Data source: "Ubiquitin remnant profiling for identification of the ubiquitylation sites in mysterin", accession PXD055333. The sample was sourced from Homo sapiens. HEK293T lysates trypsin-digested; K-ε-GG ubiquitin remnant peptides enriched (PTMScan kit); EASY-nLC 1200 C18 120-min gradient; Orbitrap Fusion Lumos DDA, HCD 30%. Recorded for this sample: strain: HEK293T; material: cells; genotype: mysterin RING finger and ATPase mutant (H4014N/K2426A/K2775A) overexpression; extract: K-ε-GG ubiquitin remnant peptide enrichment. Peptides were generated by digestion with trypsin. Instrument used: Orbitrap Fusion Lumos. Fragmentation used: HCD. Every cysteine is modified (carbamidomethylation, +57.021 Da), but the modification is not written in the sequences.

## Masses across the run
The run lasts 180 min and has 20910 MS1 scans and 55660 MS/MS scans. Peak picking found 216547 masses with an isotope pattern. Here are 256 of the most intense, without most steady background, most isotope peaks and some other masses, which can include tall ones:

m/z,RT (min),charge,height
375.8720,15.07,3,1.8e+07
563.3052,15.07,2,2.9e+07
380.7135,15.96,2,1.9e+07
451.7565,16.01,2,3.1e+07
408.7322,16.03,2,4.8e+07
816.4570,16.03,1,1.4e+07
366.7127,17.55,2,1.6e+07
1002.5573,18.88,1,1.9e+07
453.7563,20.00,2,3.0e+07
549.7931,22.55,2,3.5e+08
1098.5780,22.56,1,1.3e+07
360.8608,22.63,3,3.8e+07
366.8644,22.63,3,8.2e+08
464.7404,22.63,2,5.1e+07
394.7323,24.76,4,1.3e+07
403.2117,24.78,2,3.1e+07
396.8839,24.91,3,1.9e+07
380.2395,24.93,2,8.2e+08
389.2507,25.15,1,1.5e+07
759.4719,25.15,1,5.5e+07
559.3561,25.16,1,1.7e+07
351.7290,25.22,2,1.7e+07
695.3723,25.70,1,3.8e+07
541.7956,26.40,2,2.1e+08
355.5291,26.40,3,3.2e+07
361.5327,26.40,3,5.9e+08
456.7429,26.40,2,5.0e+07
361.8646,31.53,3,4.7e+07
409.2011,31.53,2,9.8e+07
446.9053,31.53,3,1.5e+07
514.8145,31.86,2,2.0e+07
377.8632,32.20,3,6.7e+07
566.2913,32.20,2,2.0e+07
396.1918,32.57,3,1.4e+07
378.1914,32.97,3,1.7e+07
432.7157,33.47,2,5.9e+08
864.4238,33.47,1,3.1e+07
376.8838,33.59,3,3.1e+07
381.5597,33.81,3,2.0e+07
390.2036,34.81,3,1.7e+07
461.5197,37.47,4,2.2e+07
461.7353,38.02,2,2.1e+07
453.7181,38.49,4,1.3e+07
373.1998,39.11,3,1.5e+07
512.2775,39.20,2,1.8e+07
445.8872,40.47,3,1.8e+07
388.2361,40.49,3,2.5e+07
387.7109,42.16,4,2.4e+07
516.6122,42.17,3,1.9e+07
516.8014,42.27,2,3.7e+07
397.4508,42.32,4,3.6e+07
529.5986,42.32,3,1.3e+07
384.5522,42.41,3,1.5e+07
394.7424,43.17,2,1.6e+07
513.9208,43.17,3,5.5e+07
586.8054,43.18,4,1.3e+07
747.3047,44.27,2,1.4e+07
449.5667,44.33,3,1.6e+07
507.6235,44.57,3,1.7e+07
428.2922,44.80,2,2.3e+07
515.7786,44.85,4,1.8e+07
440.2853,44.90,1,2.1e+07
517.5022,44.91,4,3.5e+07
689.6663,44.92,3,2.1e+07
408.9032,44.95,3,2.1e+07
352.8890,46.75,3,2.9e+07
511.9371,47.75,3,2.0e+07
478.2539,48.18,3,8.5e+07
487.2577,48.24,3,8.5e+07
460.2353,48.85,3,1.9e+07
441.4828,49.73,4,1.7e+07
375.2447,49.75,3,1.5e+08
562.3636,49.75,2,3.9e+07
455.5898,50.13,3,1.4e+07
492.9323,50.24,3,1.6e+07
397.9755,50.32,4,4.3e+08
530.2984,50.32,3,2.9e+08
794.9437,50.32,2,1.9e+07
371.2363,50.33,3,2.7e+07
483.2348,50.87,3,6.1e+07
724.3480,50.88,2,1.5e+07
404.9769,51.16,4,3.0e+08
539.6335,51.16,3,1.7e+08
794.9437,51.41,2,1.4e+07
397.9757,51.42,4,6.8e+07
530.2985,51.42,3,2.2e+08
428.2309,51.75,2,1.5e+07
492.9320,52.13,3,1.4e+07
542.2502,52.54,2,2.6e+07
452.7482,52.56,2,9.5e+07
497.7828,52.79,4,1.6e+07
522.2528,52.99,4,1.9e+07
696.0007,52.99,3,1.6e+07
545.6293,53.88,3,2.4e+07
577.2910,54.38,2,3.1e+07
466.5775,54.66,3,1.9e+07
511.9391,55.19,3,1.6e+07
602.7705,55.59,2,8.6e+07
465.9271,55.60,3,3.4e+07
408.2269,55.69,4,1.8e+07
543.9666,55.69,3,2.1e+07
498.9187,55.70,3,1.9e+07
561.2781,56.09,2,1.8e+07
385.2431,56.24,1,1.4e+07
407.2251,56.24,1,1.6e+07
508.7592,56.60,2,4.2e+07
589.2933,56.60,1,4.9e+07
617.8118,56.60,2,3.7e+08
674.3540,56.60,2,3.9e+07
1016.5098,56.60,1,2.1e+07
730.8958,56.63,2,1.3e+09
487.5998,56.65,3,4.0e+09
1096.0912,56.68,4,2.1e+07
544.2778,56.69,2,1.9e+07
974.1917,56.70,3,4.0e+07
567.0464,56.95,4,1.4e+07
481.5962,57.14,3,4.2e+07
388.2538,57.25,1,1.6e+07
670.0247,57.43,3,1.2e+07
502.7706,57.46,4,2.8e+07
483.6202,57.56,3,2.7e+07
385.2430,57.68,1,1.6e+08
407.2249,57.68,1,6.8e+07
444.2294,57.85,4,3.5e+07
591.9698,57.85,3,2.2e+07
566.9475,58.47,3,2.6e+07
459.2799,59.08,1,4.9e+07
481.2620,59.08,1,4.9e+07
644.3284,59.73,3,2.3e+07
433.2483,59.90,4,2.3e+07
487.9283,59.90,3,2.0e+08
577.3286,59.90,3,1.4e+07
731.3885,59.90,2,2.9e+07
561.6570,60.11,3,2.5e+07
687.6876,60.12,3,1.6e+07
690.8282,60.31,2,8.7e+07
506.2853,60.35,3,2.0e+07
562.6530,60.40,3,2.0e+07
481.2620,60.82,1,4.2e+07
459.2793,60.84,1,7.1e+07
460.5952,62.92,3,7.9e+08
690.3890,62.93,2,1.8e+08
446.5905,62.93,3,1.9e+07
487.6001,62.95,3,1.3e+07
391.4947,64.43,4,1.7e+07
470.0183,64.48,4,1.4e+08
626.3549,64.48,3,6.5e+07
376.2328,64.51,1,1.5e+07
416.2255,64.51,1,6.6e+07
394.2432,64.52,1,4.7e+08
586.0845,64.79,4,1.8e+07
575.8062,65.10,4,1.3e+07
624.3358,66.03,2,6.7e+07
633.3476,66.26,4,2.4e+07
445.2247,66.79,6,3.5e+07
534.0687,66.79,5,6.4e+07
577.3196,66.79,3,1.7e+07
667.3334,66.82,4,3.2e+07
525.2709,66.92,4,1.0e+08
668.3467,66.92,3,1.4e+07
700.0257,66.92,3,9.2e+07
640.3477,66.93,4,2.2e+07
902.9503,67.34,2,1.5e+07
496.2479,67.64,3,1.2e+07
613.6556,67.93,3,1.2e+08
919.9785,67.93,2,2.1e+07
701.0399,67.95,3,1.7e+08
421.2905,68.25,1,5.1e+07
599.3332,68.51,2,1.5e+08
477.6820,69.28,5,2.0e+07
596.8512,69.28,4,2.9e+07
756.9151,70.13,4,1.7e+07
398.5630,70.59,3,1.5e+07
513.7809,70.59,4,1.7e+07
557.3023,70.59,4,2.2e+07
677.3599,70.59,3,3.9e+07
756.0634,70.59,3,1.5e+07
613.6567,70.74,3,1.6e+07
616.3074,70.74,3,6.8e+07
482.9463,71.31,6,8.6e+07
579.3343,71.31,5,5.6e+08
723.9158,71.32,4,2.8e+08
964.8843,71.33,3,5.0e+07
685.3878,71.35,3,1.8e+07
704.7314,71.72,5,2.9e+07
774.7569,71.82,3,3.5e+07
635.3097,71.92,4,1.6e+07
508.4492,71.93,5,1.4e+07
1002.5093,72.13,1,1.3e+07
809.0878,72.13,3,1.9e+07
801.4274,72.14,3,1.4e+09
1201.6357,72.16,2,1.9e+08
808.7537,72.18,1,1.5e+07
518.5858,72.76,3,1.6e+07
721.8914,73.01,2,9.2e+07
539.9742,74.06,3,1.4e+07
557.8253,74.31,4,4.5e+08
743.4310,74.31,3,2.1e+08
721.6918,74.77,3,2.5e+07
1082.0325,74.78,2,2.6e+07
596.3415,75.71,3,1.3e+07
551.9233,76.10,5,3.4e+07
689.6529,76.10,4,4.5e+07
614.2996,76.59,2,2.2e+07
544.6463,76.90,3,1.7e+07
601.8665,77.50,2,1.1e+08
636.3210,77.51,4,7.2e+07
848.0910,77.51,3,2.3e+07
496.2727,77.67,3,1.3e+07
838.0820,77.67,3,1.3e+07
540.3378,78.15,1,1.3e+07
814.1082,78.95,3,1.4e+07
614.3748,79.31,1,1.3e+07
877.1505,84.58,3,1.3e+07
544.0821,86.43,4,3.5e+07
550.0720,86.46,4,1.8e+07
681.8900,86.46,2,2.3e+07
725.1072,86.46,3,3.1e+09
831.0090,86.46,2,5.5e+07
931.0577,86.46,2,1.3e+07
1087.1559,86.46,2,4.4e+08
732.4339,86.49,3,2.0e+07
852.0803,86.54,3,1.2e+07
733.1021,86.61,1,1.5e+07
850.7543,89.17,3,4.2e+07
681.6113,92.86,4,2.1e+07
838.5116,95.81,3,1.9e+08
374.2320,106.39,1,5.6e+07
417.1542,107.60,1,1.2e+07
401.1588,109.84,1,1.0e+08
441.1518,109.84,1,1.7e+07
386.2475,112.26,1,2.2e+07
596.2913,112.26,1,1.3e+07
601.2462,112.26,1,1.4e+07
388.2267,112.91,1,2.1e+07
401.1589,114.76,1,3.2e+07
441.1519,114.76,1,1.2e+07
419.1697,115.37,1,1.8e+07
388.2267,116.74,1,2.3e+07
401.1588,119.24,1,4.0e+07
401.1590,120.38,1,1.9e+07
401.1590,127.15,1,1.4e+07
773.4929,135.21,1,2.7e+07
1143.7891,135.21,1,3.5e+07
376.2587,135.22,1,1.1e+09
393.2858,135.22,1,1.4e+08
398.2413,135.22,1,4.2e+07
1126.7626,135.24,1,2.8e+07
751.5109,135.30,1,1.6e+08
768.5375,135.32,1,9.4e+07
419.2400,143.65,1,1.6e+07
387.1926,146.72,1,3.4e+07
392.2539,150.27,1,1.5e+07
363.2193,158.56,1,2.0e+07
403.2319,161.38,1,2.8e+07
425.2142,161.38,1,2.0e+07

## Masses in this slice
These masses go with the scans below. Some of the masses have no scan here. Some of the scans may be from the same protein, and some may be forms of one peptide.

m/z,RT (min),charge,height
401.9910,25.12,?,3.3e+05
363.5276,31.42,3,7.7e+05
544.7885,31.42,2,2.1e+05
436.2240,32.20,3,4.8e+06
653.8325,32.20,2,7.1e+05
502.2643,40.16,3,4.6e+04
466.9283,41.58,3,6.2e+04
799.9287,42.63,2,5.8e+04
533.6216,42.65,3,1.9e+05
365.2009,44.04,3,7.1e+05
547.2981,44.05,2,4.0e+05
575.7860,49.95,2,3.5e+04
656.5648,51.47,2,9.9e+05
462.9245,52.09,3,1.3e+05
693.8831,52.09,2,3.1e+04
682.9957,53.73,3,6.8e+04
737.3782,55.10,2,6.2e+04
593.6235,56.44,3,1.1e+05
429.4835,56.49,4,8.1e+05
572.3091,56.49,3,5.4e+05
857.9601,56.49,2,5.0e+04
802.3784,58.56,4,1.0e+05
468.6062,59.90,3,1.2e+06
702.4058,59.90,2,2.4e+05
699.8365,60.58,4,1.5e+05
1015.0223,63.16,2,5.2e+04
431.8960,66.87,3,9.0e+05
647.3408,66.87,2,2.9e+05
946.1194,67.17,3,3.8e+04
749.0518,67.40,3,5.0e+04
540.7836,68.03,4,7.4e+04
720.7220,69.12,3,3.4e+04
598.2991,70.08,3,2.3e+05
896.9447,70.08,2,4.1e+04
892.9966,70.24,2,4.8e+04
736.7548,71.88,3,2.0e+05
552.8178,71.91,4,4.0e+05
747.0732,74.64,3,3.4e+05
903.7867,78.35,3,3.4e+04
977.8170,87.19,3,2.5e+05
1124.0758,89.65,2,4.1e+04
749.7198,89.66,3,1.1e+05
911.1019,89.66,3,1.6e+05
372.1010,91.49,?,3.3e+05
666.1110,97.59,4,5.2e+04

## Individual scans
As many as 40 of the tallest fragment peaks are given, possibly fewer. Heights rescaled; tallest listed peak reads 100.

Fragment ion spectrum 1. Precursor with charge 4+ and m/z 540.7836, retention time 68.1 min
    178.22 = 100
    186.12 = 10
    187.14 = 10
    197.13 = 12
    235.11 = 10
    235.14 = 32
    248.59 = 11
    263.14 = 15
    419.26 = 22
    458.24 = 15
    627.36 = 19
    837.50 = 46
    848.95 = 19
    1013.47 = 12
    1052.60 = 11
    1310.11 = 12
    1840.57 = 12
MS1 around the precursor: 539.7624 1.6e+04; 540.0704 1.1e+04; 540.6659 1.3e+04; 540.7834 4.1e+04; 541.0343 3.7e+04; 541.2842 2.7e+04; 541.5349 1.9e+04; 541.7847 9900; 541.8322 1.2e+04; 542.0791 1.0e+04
Fragment annotation:
- y5, 627.36
- y7, 837.50
- y7^2, 419.26
- y9, 1052.60
- b2, 263.14
- a2, 235.14
- internal-K(gg)SQ, 458.24
Best hit: VYAMCQIK(gg)SQPLVHLMK
Confidence: 90%
Source protein: Protein transport protein Sec24B (SEC24B, O95487)

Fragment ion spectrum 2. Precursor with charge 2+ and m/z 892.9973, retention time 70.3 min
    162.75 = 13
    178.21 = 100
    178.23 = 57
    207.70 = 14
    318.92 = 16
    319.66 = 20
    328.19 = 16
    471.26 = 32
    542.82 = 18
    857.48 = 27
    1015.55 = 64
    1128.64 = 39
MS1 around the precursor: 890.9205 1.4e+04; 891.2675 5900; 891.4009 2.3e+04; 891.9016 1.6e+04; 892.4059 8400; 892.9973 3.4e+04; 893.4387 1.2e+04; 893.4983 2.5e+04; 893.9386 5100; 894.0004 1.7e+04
Fragment annotation:
- y9, 1015.55
- y10, 1128.64
- b7, 857.48
- internal-VLD, 328.19
- internal-LDK(gg), 471.26
Best hit: SVLDK(gg)LSANQQNILK
Confidence: 60%
Source protein: Transmembrane protein 33 (TMEM33, P57088), if the peptide is right

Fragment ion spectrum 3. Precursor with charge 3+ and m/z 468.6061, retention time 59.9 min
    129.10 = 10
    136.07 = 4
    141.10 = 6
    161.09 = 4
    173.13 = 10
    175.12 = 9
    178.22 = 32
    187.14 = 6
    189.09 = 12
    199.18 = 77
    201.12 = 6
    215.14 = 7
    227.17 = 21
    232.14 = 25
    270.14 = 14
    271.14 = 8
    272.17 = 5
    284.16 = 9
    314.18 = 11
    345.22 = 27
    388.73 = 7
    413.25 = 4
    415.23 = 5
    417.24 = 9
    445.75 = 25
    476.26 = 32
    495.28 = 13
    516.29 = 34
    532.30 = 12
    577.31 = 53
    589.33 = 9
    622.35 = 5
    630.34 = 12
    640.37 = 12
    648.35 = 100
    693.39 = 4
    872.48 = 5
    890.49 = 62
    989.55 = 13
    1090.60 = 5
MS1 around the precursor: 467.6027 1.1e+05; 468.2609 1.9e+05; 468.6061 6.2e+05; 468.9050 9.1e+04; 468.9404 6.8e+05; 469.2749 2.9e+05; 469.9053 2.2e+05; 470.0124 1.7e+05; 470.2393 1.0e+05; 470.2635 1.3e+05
Fragment annotation:
- y1, 175.12
- y2, 232.14
- y3, 345.22
- y4, 476.26
- y5, 577.31
- y6, 648.35
- y7, 890.49
- y7^2, 445.75
- y8, 989.55
- y8^2, 495.28
- y9, 1090.60
- y10^2, 589.33
- b2, 227.17
- y6-H2O, 630.34
- y7-H2O, 872.48
- a2, 199.18
- internal-ST-CO, 161.09
- internal-LS-CO, 173.13
- internal-ST, 189.09
- internal-LS, 201.12
- internal-K(gg)A, 314.18
- internal-VK(gg)A, 413.25
- internal-K(gg)AT, 415.23
Best hit: ILSTVK(gg)ATMLGR
Confidence: 99%
Source protein: Vinculin (VCL, P18206)

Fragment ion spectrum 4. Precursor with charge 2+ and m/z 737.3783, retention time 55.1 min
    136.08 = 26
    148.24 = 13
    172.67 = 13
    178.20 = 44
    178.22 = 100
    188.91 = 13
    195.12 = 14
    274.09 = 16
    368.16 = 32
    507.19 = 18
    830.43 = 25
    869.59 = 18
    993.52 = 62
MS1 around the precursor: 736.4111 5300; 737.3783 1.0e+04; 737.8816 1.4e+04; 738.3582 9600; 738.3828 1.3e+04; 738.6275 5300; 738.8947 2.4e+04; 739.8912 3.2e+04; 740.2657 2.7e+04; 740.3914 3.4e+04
Fragment annotation:
- y6, 830.43
- y7, 993.52
- b3, 368.16
- imm. Y, 136.08
Best hit: GFYIYQEGVK(gg)R
Confidence: 90%
Source protein: Trifunctional enzyme subunit alpha, mitochondrial (HADHA, P40939)

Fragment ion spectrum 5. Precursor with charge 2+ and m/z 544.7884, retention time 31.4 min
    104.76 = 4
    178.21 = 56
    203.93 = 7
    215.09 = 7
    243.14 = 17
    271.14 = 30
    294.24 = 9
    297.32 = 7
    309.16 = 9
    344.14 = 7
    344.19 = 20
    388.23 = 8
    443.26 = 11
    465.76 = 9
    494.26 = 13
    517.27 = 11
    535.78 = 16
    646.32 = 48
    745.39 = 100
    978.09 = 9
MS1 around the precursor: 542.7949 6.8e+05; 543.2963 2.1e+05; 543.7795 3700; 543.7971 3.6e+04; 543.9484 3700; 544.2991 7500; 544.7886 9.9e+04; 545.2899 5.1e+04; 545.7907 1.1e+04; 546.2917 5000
Fragment annotation:
- y3, 388.23
- y4, 517.27
- y5, 646.32
- y6, 745.39
- y7^2, 494.26
- b2, 344.19
- b3, 443.26
- prec-H2O^2, 535.78
Best hit: TK(gg)VEEVNR
Confidence: 99%
Source protein: FYVE and coiled-coil domain-containing protein 1 (FYCO1, Q9BQS8)

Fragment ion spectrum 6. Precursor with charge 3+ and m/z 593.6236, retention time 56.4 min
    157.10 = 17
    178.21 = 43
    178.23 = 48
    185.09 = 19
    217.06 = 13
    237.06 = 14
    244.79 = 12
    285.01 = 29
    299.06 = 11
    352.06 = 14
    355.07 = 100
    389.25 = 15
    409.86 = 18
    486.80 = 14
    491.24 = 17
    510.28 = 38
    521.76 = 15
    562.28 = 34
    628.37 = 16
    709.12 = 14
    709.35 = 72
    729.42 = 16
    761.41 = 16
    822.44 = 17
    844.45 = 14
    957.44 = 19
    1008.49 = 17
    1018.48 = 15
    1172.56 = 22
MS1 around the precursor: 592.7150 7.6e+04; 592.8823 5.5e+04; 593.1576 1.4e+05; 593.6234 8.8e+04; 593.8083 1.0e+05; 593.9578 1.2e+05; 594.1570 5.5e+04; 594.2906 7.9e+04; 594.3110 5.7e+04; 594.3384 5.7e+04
Fragment annotation:
- y4, 491.24
- y5, 562.28
- y6, 709.35
- y7, 822.44
- y9, 1008.49
- b2, 185.09
- b9, 957.44
- a2, 157.10
Best hit: SPGDTAK(gg)DALFASQEK
Confidence: 90%
Source protein: Peroxisomal biogenesis factor 19 (PEX19, P40855)

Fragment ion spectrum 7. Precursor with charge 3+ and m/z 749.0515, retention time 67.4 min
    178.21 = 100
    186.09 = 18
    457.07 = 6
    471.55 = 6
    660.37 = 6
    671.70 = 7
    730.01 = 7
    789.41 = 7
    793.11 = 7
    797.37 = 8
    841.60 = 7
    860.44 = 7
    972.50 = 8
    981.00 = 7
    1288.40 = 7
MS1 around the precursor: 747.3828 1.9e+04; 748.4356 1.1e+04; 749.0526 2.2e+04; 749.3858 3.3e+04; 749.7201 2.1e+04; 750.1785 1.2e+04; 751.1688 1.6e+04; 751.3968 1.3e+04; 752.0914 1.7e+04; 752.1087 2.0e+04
Fragment annotation:
- y6, 660.37
- y7, 789.41
- y8, 860.44
- y16^2, 981.00
- b2, 186.09
- y16-NH3^2, 972.50
Best hit: ANVPNK(gg)VIQCFAETGQVQK
Confidence: 90%
Source protein: Clathrin heavy chain 1 (CLTC, Q00610)

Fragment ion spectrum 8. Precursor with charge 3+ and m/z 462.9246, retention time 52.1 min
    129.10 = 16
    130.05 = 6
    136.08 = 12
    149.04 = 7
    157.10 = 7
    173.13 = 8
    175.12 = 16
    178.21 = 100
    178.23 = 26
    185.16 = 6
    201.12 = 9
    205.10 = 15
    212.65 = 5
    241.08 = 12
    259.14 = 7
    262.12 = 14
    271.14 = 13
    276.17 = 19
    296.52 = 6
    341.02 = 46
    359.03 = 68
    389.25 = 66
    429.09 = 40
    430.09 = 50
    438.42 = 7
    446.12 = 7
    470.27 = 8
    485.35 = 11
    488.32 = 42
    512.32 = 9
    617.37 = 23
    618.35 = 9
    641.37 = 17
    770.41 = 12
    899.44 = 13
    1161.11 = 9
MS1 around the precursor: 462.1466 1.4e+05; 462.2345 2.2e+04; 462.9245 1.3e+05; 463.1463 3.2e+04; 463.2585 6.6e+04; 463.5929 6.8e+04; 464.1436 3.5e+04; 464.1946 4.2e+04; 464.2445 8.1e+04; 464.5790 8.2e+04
Fragment annotation:
- y1, 175.12
- y2, 276.17
- y3, 389.25
- y4, 488.32
- y5, 617.37
- b4, 512.32
- b5, 641.37
- b6, 770.41
- b7, 899.44
- y2-NH3, 259.14
Best hit: IK(gg)GVEEEVLTR
Confidence: 99%
Source protein: Coiled-coil domain-containing protein 138 (CCDC138, Q96M89)

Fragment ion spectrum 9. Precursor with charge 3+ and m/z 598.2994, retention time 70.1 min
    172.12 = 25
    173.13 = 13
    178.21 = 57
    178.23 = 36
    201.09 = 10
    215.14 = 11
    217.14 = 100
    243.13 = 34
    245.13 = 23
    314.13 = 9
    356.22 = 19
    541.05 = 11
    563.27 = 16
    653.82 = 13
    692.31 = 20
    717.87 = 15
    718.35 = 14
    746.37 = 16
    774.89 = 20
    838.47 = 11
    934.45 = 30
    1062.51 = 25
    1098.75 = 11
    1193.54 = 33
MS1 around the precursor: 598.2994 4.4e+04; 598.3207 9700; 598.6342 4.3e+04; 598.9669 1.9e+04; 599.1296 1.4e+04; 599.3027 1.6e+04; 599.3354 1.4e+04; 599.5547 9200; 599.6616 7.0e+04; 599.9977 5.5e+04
Fragment annotation:
- y5, 563.27
- y6, 692.31
- y7, 934.45
- y8, 1062.51
- y9, 1193.54
- y10^2, 653.82
- y11^2, 718.35
- y12^2, 774.89
- b2, 245.13
- a2, 217.14
- internal-EA, 201.09
- internal-LE-CO, 215.14
- internal-LE, 243.13
- internal-ILE, 356.22
Best hit: MILEIMQK(gg)EADETK
Confidence: 99%
Source protein: Insulin-like growth factor 2 mRNA-binding protein 2 (IGF2BP2, Q9Y6M1)

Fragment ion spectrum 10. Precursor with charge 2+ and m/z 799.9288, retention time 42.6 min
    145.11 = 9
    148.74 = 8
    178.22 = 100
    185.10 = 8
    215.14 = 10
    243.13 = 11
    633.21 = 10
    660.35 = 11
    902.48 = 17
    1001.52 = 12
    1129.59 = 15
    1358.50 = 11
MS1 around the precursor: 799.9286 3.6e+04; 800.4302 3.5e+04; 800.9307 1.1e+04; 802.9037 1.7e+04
Fragment annotation:
- y6, 902.48
- y7, 1001.52
- y8, 1129.59
- b2, 243.13
- a2, 215.14
Best hit: EIVQQVK(gg)QQEQK
Confidence: 85%
Source protein: Insulin-like growth factor 2 mRNA-binding protein 2 (IGF2BP2, Q9Y6M1)

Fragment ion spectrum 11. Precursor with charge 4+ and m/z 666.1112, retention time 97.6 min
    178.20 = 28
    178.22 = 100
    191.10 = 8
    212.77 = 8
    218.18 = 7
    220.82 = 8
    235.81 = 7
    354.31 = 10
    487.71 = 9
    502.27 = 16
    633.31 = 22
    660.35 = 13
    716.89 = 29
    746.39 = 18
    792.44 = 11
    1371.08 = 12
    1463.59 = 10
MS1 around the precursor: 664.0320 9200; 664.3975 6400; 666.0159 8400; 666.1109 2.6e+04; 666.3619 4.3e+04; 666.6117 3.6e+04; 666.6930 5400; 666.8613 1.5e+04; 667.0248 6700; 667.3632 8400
Fragment annotation:
- y4, 502.27
- y5, 633.31
- y6, 746.39
- b11^2, 660.35
- b12^2, 716.89
Best hit: LK(gg)DALLDHDLALPLCLLMAQQR
Confidence: 60%
Source protein: THO complex subunit 2 (THOC2, Q8NI27), if the peptide is right

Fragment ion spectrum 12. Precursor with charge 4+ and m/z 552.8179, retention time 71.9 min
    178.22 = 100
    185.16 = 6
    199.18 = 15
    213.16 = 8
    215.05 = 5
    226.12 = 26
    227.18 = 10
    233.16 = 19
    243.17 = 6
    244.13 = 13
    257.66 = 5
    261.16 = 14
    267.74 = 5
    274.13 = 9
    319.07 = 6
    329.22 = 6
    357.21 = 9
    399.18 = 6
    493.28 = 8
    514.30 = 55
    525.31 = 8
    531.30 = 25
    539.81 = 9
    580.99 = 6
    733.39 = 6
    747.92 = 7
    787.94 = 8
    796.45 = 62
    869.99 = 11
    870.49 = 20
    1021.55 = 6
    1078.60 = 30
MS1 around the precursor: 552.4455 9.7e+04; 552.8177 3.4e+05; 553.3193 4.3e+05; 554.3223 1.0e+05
Fragment annotation:
- y3, 261.16
- y6, 514.30
- y6^2, 257.66
- y14^2, 747.92
- y15^2, 796.45
- y15^3, 531.30
- y16^2, 869.99
- b3, 244.13
- b4, 357.21
- y15-NH3^2, 787.94
- b3-H2O, 226.12
- a4, 329.22
- internal-VL-CO, 185.16
- internal-LL-CO, 199.18
- internal-VL, 213.16
- internal-LL, 227.18
- y16^2+i, 870.49
Best hit: GSVLLFPSRPGLLK(gg)DPGVGGK
Confidence: 90%
Source protein: tRNA (34-2'-O)-methyltransferase regulator WDR6 (WDR6, Q9NNW5)

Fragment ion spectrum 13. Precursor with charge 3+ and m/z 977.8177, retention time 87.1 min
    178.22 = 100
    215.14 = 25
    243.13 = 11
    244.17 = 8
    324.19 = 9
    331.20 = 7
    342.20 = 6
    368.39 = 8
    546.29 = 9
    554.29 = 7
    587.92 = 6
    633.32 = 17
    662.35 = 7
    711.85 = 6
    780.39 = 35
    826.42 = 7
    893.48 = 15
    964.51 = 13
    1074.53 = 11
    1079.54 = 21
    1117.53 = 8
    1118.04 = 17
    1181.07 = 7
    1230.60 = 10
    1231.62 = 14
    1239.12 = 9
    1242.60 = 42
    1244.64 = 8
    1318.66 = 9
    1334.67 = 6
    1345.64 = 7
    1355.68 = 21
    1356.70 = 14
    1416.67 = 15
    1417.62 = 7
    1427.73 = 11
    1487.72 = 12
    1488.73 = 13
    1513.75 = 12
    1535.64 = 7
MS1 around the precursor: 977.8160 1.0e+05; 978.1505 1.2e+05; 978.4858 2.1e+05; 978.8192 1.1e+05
Fragment annotation:
- y2, 244.17
- y3, 331.20
- y5, 546.29
- y6, 633.32
- y7, 780.39
- y8, 893.48
- y9, 964.51
- y10, 1079.54
- y11, 1242.60
- y12, 1355.68
- y14, 1513.75
- b2, 243.13
- b3, 342.20
- b3-H2O, 324.19
- b5-H2O, 554.29
- b13-H2O, 1487.72
- a2, 215.14
- b13-H2O+i, 1488.73
Best hit: EIVETFANK(gg)SGQSALYDALFSSQSPK
Confidence: 99%
Source protein: E3 SUMO-protein ligase RanBP2 (RANBP2, P49792)

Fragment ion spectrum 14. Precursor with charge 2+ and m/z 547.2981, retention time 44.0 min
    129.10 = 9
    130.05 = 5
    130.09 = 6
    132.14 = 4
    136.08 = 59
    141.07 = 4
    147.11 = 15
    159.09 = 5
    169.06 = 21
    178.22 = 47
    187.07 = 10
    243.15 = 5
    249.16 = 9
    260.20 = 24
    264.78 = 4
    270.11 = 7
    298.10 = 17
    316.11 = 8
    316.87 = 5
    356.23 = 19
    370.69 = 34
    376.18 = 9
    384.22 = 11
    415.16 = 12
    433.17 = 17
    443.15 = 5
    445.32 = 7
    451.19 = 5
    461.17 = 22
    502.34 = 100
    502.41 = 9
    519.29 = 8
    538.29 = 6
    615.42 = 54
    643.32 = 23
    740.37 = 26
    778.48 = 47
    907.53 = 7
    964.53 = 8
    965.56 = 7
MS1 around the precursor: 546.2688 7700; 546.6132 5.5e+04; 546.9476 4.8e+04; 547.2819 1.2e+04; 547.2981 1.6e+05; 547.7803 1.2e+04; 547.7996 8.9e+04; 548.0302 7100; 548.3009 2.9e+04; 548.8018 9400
Fragment annotation:
- y1, 147.11
- y2, 260.20
- y3, 502.34
- y4, 615.42
- y5, 778.48
- y6, 907.53
- y7, 964.53
- b2, 187.07
- b3, 316.11
- y1-H2O, 129.10
- y1-NH3, 130.09
- b2-H2O, 169.06
- b3-H2O, 298.10
- b4-H2O, 461.17
- prec-H2O^2, 538.29
- internal-IK(gg), 356.23
- internal-YIK(gg), 519.29
- imm. Y, 136.08
Best hit: EGEYIK(gg)LK
Confidence: 99%
Source protein: Small ubiquitin-related modifier 1 (SUMO1, P63165)

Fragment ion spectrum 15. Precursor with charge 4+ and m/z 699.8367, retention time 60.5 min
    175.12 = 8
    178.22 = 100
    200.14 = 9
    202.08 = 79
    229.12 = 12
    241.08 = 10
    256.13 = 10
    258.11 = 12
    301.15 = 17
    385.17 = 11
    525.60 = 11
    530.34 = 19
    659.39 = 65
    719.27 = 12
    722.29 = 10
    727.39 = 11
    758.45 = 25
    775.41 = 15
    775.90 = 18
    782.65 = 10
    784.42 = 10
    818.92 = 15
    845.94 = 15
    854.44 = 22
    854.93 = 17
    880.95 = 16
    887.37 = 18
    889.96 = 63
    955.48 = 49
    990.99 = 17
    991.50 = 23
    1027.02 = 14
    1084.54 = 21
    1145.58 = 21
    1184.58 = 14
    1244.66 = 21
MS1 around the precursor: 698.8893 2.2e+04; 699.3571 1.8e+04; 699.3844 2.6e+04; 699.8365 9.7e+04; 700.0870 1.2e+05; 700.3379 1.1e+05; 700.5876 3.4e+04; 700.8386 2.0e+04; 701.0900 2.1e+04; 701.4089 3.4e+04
Fragment annotation:
- y1, 175.12
- y15^2, 889.96
- y16^2, 955.48
- y18^2, 1084.54
- b7, 887.37
- y15-H2O^2, 880.95
Best hit: FSQEHEEMNAKLANQESHNRQLR
Confidence: 60%
Source protein: Filamin-A-interacting protein 1 (FILIP1, Q7Z7B0), if the peptide is right

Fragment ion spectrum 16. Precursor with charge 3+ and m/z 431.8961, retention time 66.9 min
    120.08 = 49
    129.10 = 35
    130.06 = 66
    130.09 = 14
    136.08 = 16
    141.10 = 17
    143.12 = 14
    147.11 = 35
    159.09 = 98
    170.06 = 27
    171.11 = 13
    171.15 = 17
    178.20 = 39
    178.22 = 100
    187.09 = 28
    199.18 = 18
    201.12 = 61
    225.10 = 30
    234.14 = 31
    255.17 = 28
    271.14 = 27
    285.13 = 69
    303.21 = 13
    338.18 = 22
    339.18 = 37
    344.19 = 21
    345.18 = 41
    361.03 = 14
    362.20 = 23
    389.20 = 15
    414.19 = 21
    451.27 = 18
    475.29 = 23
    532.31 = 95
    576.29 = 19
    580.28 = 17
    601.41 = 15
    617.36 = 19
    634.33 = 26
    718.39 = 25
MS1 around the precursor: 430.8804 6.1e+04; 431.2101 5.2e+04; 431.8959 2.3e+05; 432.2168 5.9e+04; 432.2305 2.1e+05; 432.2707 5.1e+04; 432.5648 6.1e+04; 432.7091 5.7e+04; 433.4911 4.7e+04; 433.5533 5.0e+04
Fragment annotation:
- y1, 147.11
- y2, 234.14
- y3, 362.20
- y4, 475.29
- y5, 532.31
- y6, 718.39
- b3, 576.29
- y1-H2O, 129.10
- y1-NH3, 130.09
- y3-H2O, 344.19
- y3-NH3, 345.18
- imm. F, 120.08
- imm. W, 159.09
Best hit: FK(gg)WWGLQSK
Confidence: 99%
Source protein: Phosphatidylinositol transfer protein beta isoform (PITPNB, P48739)

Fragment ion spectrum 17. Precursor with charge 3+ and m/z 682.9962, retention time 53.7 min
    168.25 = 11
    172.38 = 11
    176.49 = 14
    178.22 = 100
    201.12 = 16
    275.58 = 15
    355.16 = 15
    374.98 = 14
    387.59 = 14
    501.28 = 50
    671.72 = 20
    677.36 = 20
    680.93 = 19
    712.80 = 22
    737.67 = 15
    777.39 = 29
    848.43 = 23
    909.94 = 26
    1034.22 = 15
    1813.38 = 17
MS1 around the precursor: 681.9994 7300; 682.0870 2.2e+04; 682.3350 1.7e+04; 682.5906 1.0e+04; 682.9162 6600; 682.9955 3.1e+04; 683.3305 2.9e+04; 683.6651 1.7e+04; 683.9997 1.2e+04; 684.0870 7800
Fragment annotation:
- y5, 501.28
- y7, 777.39
- y8, 848.43
- y17^2, 909.94
- a2, 201.12
- internal-PADA, 355.16
Best hit: VEPADASGTEK(gg)AFEPATGR
Confidence: 60%
Source protein: 4-trimethylaminobutyraldehyde dehydrogenase (ALDH9A1, P49189), if the peptide is right

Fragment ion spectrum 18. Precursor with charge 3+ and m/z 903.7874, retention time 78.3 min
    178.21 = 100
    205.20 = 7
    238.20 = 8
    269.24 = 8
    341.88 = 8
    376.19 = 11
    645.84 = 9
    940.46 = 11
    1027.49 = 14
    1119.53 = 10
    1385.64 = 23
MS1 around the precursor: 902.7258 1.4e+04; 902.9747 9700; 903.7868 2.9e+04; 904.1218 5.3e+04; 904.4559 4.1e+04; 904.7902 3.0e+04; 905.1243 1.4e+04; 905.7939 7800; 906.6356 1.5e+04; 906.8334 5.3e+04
Fragment annotation:
- y7, 940.46
- y8, 1027.49
- y11, 1385.64
- b3, 376.19
Best hit: FVELVHQQK(gg)TPNFSTLLCYDR
Confidence: 60%
Source protein: THO complex subunit 2 (THOC2, Q8NI27), if the peptide is right

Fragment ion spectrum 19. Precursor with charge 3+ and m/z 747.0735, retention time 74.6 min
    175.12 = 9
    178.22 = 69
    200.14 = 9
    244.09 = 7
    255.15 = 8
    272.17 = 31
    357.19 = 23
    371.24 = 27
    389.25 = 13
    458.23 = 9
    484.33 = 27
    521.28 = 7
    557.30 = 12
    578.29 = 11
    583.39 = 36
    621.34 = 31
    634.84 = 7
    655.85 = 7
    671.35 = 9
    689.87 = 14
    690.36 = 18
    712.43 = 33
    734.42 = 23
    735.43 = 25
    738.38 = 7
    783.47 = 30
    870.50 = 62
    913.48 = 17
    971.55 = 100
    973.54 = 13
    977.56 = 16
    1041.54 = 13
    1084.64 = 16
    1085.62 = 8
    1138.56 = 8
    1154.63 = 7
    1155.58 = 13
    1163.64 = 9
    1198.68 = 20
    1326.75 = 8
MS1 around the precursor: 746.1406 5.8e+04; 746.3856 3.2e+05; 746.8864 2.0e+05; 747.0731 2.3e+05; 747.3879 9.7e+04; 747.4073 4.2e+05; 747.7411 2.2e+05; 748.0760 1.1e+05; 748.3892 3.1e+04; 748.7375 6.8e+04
Fragment annotation:
- y1, 175.12
- y2, 272.17
- y3, 371.24
- y4, 484.33
- y5, 583.39
- y6, 712.43
- y7, 783.47
- y8, 870.50
- y9, 971.55
- y10, 1084.64
- y11, 1198.68
- y12, 1326.75
- b3, 357.19
- b4, 458.23
- b5, 557.30
- b6, 671.35
- b8, 913.48
- b9, 1041.54
- b10, 1155.58
- b10^2, 578.29
- b11^2, 634.84
- y2-NH3, 255.15
- b10-NH3, 1138.56
- internal-NE, 244.09
Best hit: GGK(gg)TVNELQNLTSAEVIVPR
Confidence: 99%
Source protein: Insulin-like growth factor 2 mRNA-binding protein 2 (IGF2BP2, Q9Y6M1)

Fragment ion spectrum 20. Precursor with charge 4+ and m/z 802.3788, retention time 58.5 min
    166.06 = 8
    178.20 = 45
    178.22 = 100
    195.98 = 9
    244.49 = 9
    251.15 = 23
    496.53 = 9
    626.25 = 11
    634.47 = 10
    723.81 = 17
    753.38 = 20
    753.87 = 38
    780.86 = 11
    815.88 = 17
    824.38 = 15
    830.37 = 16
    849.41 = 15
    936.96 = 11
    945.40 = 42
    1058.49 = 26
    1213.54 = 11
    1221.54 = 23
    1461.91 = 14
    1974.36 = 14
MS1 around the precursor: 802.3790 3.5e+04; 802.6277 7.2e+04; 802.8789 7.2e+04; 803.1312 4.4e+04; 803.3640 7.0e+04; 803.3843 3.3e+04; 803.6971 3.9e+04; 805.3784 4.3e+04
Fragment annotation:
- y7, 830.37
- y8, 945.40
- y9, 1058.49
- y10, 1221.54
- b2, 251.15
- b13^2, 723.81
- b15^2, 815.88
Best hit: IHEGCEEPATHNALAK(gg)IYIDSNNNPER
Confidence: 90%
Source protein: Clathrin heavy chain 1 (CLTC, Q00610)

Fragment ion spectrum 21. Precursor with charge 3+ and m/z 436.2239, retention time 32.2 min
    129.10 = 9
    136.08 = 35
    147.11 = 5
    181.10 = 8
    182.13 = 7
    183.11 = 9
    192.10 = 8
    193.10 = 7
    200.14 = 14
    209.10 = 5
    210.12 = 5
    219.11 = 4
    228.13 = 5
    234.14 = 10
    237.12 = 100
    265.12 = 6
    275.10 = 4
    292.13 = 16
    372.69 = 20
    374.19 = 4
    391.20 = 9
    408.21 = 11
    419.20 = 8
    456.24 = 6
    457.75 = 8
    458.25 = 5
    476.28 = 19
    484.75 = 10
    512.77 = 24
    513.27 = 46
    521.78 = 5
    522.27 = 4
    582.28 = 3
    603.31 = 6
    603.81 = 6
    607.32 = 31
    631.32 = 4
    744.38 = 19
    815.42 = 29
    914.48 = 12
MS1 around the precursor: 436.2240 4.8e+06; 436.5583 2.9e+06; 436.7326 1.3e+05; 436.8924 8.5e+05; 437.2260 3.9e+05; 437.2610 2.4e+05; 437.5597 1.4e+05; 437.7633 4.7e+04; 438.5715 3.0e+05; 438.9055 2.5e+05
Fragment annotation:
- y1, 147.11
- y2, 234.14
- y3, 476.28
- y4, 607.32
- y5, 744.38
- y5^2, 372.69
- y6, 815.42
- y6^2, 408.21
- y7, 914.48
- y7^2, 457.75
- y8^2, 521.78
- y9^2, 603.31
- b2, 265.12
- y1-H2O, 129.10
- y8-H2O^2, 512.77
- y8-NH3^2, 513.27
- a2, 237.12
- internal-QV-CO, 200.14
- internal-AH, 209.10
- internal-QV, 228.13
- internal-YQ, 292.13
- internal-MK(gg), 374.19
- internal-AHMK(gg), 582.28
- imm. Y, 136.08
- y9^2+i, 603.81
Best hit: TYQVAHMK(gg)SK
Confidence: 99%
Source protein: Multidrug resistance-associated protein 1 (ABCC1, P33527)

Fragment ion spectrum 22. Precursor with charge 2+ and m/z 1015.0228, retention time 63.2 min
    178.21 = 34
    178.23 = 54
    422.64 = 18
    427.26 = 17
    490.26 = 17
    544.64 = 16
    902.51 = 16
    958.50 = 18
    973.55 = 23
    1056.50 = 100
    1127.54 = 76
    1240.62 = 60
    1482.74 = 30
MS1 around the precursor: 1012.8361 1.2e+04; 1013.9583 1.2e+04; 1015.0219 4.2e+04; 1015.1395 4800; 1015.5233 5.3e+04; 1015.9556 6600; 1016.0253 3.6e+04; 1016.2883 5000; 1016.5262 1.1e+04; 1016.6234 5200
Fragment annotation:
- y4, 490.26
- y10, 1056.50
- y11, 1127.54
- y12, 1240.62
- b8, 902.51
- b9, 973.55
Best hit: FAGASIK(gg)IAPAEGPDVSER
Confidence: 90%
Source protein: Insulin-like growth factor 2 mRNA-binding protein 2 (IGF2BP2, Q9Y6M1)

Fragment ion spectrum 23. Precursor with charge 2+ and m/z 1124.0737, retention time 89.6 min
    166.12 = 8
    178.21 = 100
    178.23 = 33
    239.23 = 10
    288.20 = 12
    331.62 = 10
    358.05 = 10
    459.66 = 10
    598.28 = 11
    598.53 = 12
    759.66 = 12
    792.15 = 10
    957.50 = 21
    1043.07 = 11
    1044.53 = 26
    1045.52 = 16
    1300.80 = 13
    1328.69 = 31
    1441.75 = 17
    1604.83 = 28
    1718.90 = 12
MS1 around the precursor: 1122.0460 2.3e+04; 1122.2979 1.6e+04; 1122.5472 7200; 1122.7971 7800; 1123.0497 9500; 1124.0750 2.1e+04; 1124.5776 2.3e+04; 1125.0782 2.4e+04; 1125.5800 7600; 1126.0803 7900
Fragment annotation:
- y2, 288.20
- y9, 957.50
- y10, 1044.53
- y13, 1328.69
- y15, 1604.83
Best hit: (ac)-MNK(gg)LYIGNLSPAVTADDLR
Confidence: 90%
Source protein: Insulin-like growth factor 2 mRNA-binding protein 2 (IGF2BP2, Q9Y6M1)

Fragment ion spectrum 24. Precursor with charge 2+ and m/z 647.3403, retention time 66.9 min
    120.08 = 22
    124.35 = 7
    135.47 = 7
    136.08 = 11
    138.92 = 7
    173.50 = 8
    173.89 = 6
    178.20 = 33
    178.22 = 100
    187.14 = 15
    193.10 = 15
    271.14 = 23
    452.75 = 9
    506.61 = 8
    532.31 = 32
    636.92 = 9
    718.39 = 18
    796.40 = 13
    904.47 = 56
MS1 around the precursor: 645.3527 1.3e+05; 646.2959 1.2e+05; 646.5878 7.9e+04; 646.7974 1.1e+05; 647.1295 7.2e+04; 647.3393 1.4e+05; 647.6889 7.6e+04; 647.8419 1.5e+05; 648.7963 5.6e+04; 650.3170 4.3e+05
Fragment annotation:
- y5, 532.31
- y6, 718.39
- y7, 904.47
- imm. F, 120.08
Best hit: FK(gg)WWGLQSK
Confidence: 90%
Source protein: Phosphatidylinositol transfer protein beta isoform (PITPNB, P48739)

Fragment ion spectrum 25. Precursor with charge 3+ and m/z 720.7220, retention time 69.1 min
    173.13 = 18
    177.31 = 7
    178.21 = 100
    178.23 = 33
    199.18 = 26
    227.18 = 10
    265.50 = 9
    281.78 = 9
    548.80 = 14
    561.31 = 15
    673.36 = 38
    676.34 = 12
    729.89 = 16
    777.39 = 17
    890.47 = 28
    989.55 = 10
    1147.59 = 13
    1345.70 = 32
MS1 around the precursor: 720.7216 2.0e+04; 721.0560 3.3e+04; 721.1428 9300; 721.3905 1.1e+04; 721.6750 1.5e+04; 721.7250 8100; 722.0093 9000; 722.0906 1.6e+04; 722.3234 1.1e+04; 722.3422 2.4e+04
Fragment annotation:
- y4, 561.31
- y5, 676.34
- y6, 777.39
- y7, 890.47
- y8, 989.55
- y10, 1147.59
- y12, 1345.70
- y12^2, 673.36
- y13^2, 729.89
- a2, 173.13
Best hit: VTTSLEALPTGTVLTDK(gg)SGR
Confidence: 90%
Source protein: Serine/threonine-protein kinase VRK3 (VRK3, Q8IV63)

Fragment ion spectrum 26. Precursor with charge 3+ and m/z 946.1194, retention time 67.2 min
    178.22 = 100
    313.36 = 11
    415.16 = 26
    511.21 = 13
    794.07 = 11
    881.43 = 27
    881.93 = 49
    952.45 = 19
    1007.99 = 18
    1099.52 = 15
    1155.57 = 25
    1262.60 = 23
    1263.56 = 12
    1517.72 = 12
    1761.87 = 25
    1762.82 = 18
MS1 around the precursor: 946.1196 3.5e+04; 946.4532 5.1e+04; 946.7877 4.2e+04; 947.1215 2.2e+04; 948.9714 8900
Fragment annotation:
- y10, 1262.60
- y15, 1761.87
- y15^2, 881.43
- y17^2, 952.45
- b4, 415.16
- y18-H2O^2, 1007.99
- b5-NH3, 511.21
- y15^2+i, 881.93
Best hit: DNQGILYEAAPTSTLTCDSGPQK(gg)QK
Confidence: 50%
Other contenders: DNQGILYEAAPTSTLTCDSGPQKQK(gg) (confidence 10%)
Source protein: Serine/threonine-protein kinase VRK3 (VRK3, Q8IV63), if the peptide is right

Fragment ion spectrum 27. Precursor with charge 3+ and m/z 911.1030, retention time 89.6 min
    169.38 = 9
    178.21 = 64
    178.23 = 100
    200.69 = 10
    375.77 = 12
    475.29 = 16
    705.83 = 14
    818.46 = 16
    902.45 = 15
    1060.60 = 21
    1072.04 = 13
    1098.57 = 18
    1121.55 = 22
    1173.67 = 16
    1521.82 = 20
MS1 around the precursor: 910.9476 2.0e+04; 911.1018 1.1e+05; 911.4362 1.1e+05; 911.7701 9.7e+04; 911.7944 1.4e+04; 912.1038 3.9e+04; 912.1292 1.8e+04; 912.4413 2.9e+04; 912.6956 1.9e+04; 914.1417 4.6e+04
Fragment annotation:
- y5, 475.29
- y8, 818.46
- y9, 1060.60
- y10, 1173.67
- y19^2, 1121.55
Best hit: VGSDMTSQQEFTSCLK(gg)ETLSGLAK
Confidence: 90%
Source protein: Peroxisomal biogenesis factor 19 (PEX19, P40855)

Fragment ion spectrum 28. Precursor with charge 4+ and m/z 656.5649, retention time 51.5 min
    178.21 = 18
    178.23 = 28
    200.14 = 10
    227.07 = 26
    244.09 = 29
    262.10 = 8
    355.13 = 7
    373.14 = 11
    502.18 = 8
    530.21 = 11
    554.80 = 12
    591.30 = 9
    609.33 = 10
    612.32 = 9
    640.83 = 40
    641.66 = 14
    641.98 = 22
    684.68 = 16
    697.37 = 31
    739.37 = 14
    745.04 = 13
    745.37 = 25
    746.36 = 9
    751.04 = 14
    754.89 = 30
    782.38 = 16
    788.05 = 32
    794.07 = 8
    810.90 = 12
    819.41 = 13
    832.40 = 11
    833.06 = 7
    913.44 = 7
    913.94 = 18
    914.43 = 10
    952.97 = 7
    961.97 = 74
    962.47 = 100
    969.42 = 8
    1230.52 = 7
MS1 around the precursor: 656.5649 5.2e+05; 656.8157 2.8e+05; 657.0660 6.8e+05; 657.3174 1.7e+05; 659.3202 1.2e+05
Fragment annotation:
- y5, 609.33
- y8^2, 554.80
- y9^2, 612.32
- y10^2, 640.83
- y11^2, 697.37
- y12^2, 754.89
- y13^2, 819.41
- y15^2, 913.44
- y16^2, 961.97
- y16^3, 641.66
- y19^3, 751.04
- b3, 373.14
- b4, 502.18
- b11, 1230.52
- y5-H2O, 591.30
- y12-NH3^2, 746.36
- y13-NH3^2, 810.90
- y16-H2O^2, 952.97
- b2-H2O, 227.07
- b3-H2O, 355.13
- b9-NH3, 969.42
- internal-AK, 200.14
- internal-DQ, 244.09
- y16^3+i, 641.98
- y16^2+i, 962.47
Best hit: (ac)-SDQEAKPSTEDLGDK(gg)KEGEYIK
Confidence: 55%
Other contenders: (ac)-SDQEAKPSTEDLGDKK(gg)EGEYIK (confidence 40%); (ac)-SDQEAKPSTEDLGDKKEGEYIK(gg) (confidence 5%)
Source protein: Small ubiquitin-related modifier 1 (SUMO1, P63165)

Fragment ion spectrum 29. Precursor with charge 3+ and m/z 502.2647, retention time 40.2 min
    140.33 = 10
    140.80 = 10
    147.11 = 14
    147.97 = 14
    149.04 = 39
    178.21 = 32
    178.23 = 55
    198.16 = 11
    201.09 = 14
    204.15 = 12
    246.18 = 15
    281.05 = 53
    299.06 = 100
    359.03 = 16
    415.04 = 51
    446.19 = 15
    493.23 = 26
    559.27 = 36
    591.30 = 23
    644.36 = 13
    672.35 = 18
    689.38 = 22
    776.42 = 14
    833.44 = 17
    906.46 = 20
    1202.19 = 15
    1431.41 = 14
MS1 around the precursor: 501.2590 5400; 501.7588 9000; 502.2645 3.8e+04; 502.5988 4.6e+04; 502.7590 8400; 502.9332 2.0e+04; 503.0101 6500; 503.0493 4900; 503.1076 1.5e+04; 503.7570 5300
Fragment annotation:
- y1, 147.11
- y2, 246.18
- y5, 591.30
- y6, 833.44
- b3, 446.19
- b4, 559.27
- b5, 672.35
- a5, 644.36
Best hit: RCELIK(gg)ESEVK
Confidence: 99%
Source protein: Serine/threonine-protein phosphatase 4 catalytic subunit (PPP4C, P60510)

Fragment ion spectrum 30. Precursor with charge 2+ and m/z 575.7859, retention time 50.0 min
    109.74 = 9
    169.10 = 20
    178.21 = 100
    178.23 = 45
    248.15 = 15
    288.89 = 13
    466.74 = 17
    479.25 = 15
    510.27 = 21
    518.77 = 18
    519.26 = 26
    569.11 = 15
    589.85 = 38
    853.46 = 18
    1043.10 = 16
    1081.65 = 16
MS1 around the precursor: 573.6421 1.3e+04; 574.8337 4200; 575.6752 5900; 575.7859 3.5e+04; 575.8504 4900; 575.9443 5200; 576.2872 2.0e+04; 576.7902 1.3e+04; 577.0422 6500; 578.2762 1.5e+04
Fragment annotation:
- y4, 510.27
- y6, 853.46
Best hit: (pyro)-QWTK(gg)RYAT
Confidence: 90%
Source protein: Ubiquitin-conjugating enzyme E2 E1 (UBE2E1, P51965) (or a close relative)

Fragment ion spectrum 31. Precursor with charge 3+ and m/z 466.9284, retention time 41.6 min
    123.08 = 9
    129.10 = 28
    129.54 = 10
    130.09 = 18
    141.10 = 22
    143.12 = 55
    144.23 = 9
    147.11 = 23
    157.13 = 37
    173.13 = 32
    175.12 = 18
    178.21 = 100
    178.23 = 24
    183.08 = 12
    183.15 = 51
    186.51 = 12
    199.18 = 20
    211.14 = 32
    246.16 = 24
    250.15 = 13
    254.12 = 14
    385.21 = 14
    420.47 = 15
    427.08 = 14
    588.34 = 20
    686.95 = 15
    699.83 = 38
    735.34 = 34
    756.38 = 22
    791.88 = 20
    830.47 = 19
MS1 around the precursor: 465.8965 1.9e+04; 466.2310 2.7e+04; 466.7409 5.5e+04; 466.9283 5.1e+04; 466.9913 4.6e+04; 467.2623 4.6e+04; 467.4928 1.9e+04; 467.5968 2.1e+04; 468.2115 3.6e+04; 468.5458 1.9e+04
Fragment annotation: none
Best hit: no peptide assigned

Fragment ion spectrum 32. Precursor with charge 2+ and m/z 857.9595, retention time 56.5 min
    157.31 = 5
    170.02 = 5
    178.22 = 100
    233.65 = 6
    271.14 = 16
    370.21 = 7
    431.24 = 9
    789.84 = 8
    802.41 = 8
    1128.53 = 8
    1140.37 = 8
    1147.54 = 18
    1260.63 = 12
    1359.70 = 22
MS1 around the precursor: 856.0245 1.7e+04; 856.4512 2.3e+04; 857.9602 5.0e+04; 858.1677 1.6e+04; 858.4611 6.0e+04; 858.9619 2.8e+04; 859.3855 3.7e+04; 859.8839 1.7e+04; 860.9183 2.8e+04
Fragment annotation:
- y3, 431.24
- y10, 1147.54
- y11, 1260.63
- y12, 1359.70
Best hit: LK(gg)VIGQDSSEIHFK
Confidence: 90%
Source protein: Small ubiquitin-related modifier 1 (SUMO1, P63165)

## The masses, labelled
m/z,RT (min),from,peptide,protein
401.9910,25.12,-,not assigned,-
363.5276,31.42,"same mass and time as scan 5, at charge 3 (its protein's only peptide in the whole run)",TK(gg)VEEVNR,FYCO1 (rests on one peptide)
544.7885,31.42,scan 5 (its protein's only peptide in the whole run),TK(gg)VEEVNR,FYCO1 (rests on one peptide)
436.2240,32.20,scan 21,TYQVAHMK(gg)SK,ABCC1
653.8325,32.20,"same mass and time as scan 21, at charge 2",TYQVAHMK(gg)SK,ABCC1
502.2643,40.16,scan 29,RCELIK(gg)ESEVK,PPP4C
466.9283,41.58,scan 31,not assigned,-
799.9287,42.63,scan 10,EIVQQVK(gg)QQEQK,IGF2BP2
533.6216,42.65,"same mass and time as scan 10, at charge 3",EIVQQVK(gg)QQEQK,IGF2BP2
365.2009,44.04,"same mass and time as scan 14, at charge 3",EGEYIK(gg)LK,SUMO1
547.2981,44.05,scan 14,EGEYIK(gg)LK,SUMO1
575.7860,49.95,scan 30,(pyro)-QWTK(gg)RYAT,UBE2E1 (or a close relative)
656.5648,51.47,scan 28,(ac)-SDQEAKPSTEDLGDK(gg)KEGEYIK (site uncertain),SUMO1
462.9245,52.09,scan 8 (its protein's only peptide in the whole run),IK(gg)GVEEEVLTR,CCDC138 (rests on one peptide)
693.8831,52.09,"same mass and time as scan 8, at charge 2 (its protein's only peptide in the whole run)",IK(gg)GVEEEVLTR,CCDC138 (rests on one peptide)
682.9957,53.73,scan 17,VEPADASGTEK(gg)AFEPATGR (uncertain),"ALDH9A1, if the peptide is right"
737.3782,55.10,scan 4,GFYIYQEGVK(gg)R,HADHA
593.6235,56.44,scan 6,SPGDTAK(gg)DALFASQEK,PEX19
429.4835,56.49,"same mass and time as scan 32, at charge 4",LK(gg)VIGQDSSEIHFK,SUMO1
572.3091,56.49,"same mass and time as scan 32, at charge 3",LK(gg)VIGQDSSEIHFK,SUMO1
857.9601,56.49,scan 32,LK(gg)VIGQDSSEIHFK,SUMO1
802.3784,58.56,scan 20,IHEGCEEPATHNALAK(gg)IYIDSNNNPER,CLTC
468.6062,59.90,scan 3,ILSTVK(gg)ATMLGR,VCL
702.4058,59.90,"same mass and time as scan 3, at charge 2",ILSTVK(gg)ATMLGR,VCL
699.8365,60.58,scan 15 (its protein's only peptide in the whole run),FSQEHEEMNAKLANQESHNRQLR (uncertain),"FILIP1, if the peptide is right (rests on one peptide)"
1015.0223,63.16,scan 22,FAGASIK(gg)IAPAEGPDVSER,IGF2BP2
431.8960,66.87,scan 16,FK(gg)WWGLQSK,PITPNB
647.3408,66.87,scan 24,FK(gg)WWGLQSK,PITPNB
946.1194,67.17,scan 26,DNQGILYEAAPTSTLTCDSGPQK(gg)QK (only a guess),"VRK3, if the peptide is right"
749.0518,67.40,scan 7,ANVPNK(gg)VIQCFAETGQVQK,CLTC
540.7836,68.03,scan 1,VYAMCQIK(gg)SQPLVHLMK,SEC24B
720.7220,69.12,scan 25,VTTSLEALPTGTVLTDK(gg)SGR,VRK3
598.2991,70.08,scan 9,MILEIMQK(gg)EADETK,IGF2BP2
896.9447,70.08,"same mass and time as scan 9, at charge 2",MILEIMQK(gg)EADETK,IGF2BP2
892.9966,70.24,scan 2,SVLDK(gg)LSANQQNILK (uncertain),"TMEM33, if the peptide is right"
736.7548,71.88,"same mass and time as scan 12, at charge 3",GSVLLFPSRPGLLK(gg)DPGVGGK,WDR6
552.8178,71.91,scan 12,GSVLLFPSRPGLLK(gg)DPGVGGK,WDR6
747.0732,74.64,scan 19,GGK(gg)TVNELQNLTSAEVIVPR,IGF2BP2
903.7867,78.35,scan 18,FVELVHQQK(gg)TPNFSTLLCYDR (uncertain),"THOC2, if the peptide is right"
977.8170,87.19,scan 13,EIVETFANK(gg)SGQSALYDALFSSQSPK,RANBP2
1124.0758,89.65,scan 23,(ac)-MNK(gg)LYIGNLSPAVTADDLR,IGF2BP2
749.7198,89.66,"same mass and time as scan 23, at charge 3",(ac)-MNK(gg)LYIGNLSPAVTADDLR,IGF2BP2
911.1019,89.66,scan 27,VGSDMTSQQEFTSCLK(gg)ETLSGLAK,PEX19
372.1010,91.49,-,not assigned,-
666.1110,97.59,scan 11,LK(gg)DALLDHDLALPLCLLMAQQR (uncertain),"THOC2, if the peptide is right"

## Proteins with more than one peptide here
- Scans 6 and 27: 2 peptides of Peroxisomal biogenesis factor 19 (PEX19, P40855). These scans cover residues 54-69 and 115-138 of its 299 residues.
- Scans 7 and 20: 2 peptides of Clathrin heavy chain 1 (CLTC, Q00610). These scans cover residues 482-500 and 866-892 of its 1675 residues.
- Scans 9, 10, 19, 22 and 23: 5 peptides of Insulin-like growth factor 2 mRNA-binding protein 2 (IGF2BP2, Q9Y6M1). These scans cover residues 2-20, 257-270, 456-474, 528-547 and 577-588 of its 599 residues.
- Scans 14, 28 and 32: 3 peptides of Small ubiquitin-related modifier 1 (SUMO1, P63165). These scans cover residues 2-37 of its 101 residues.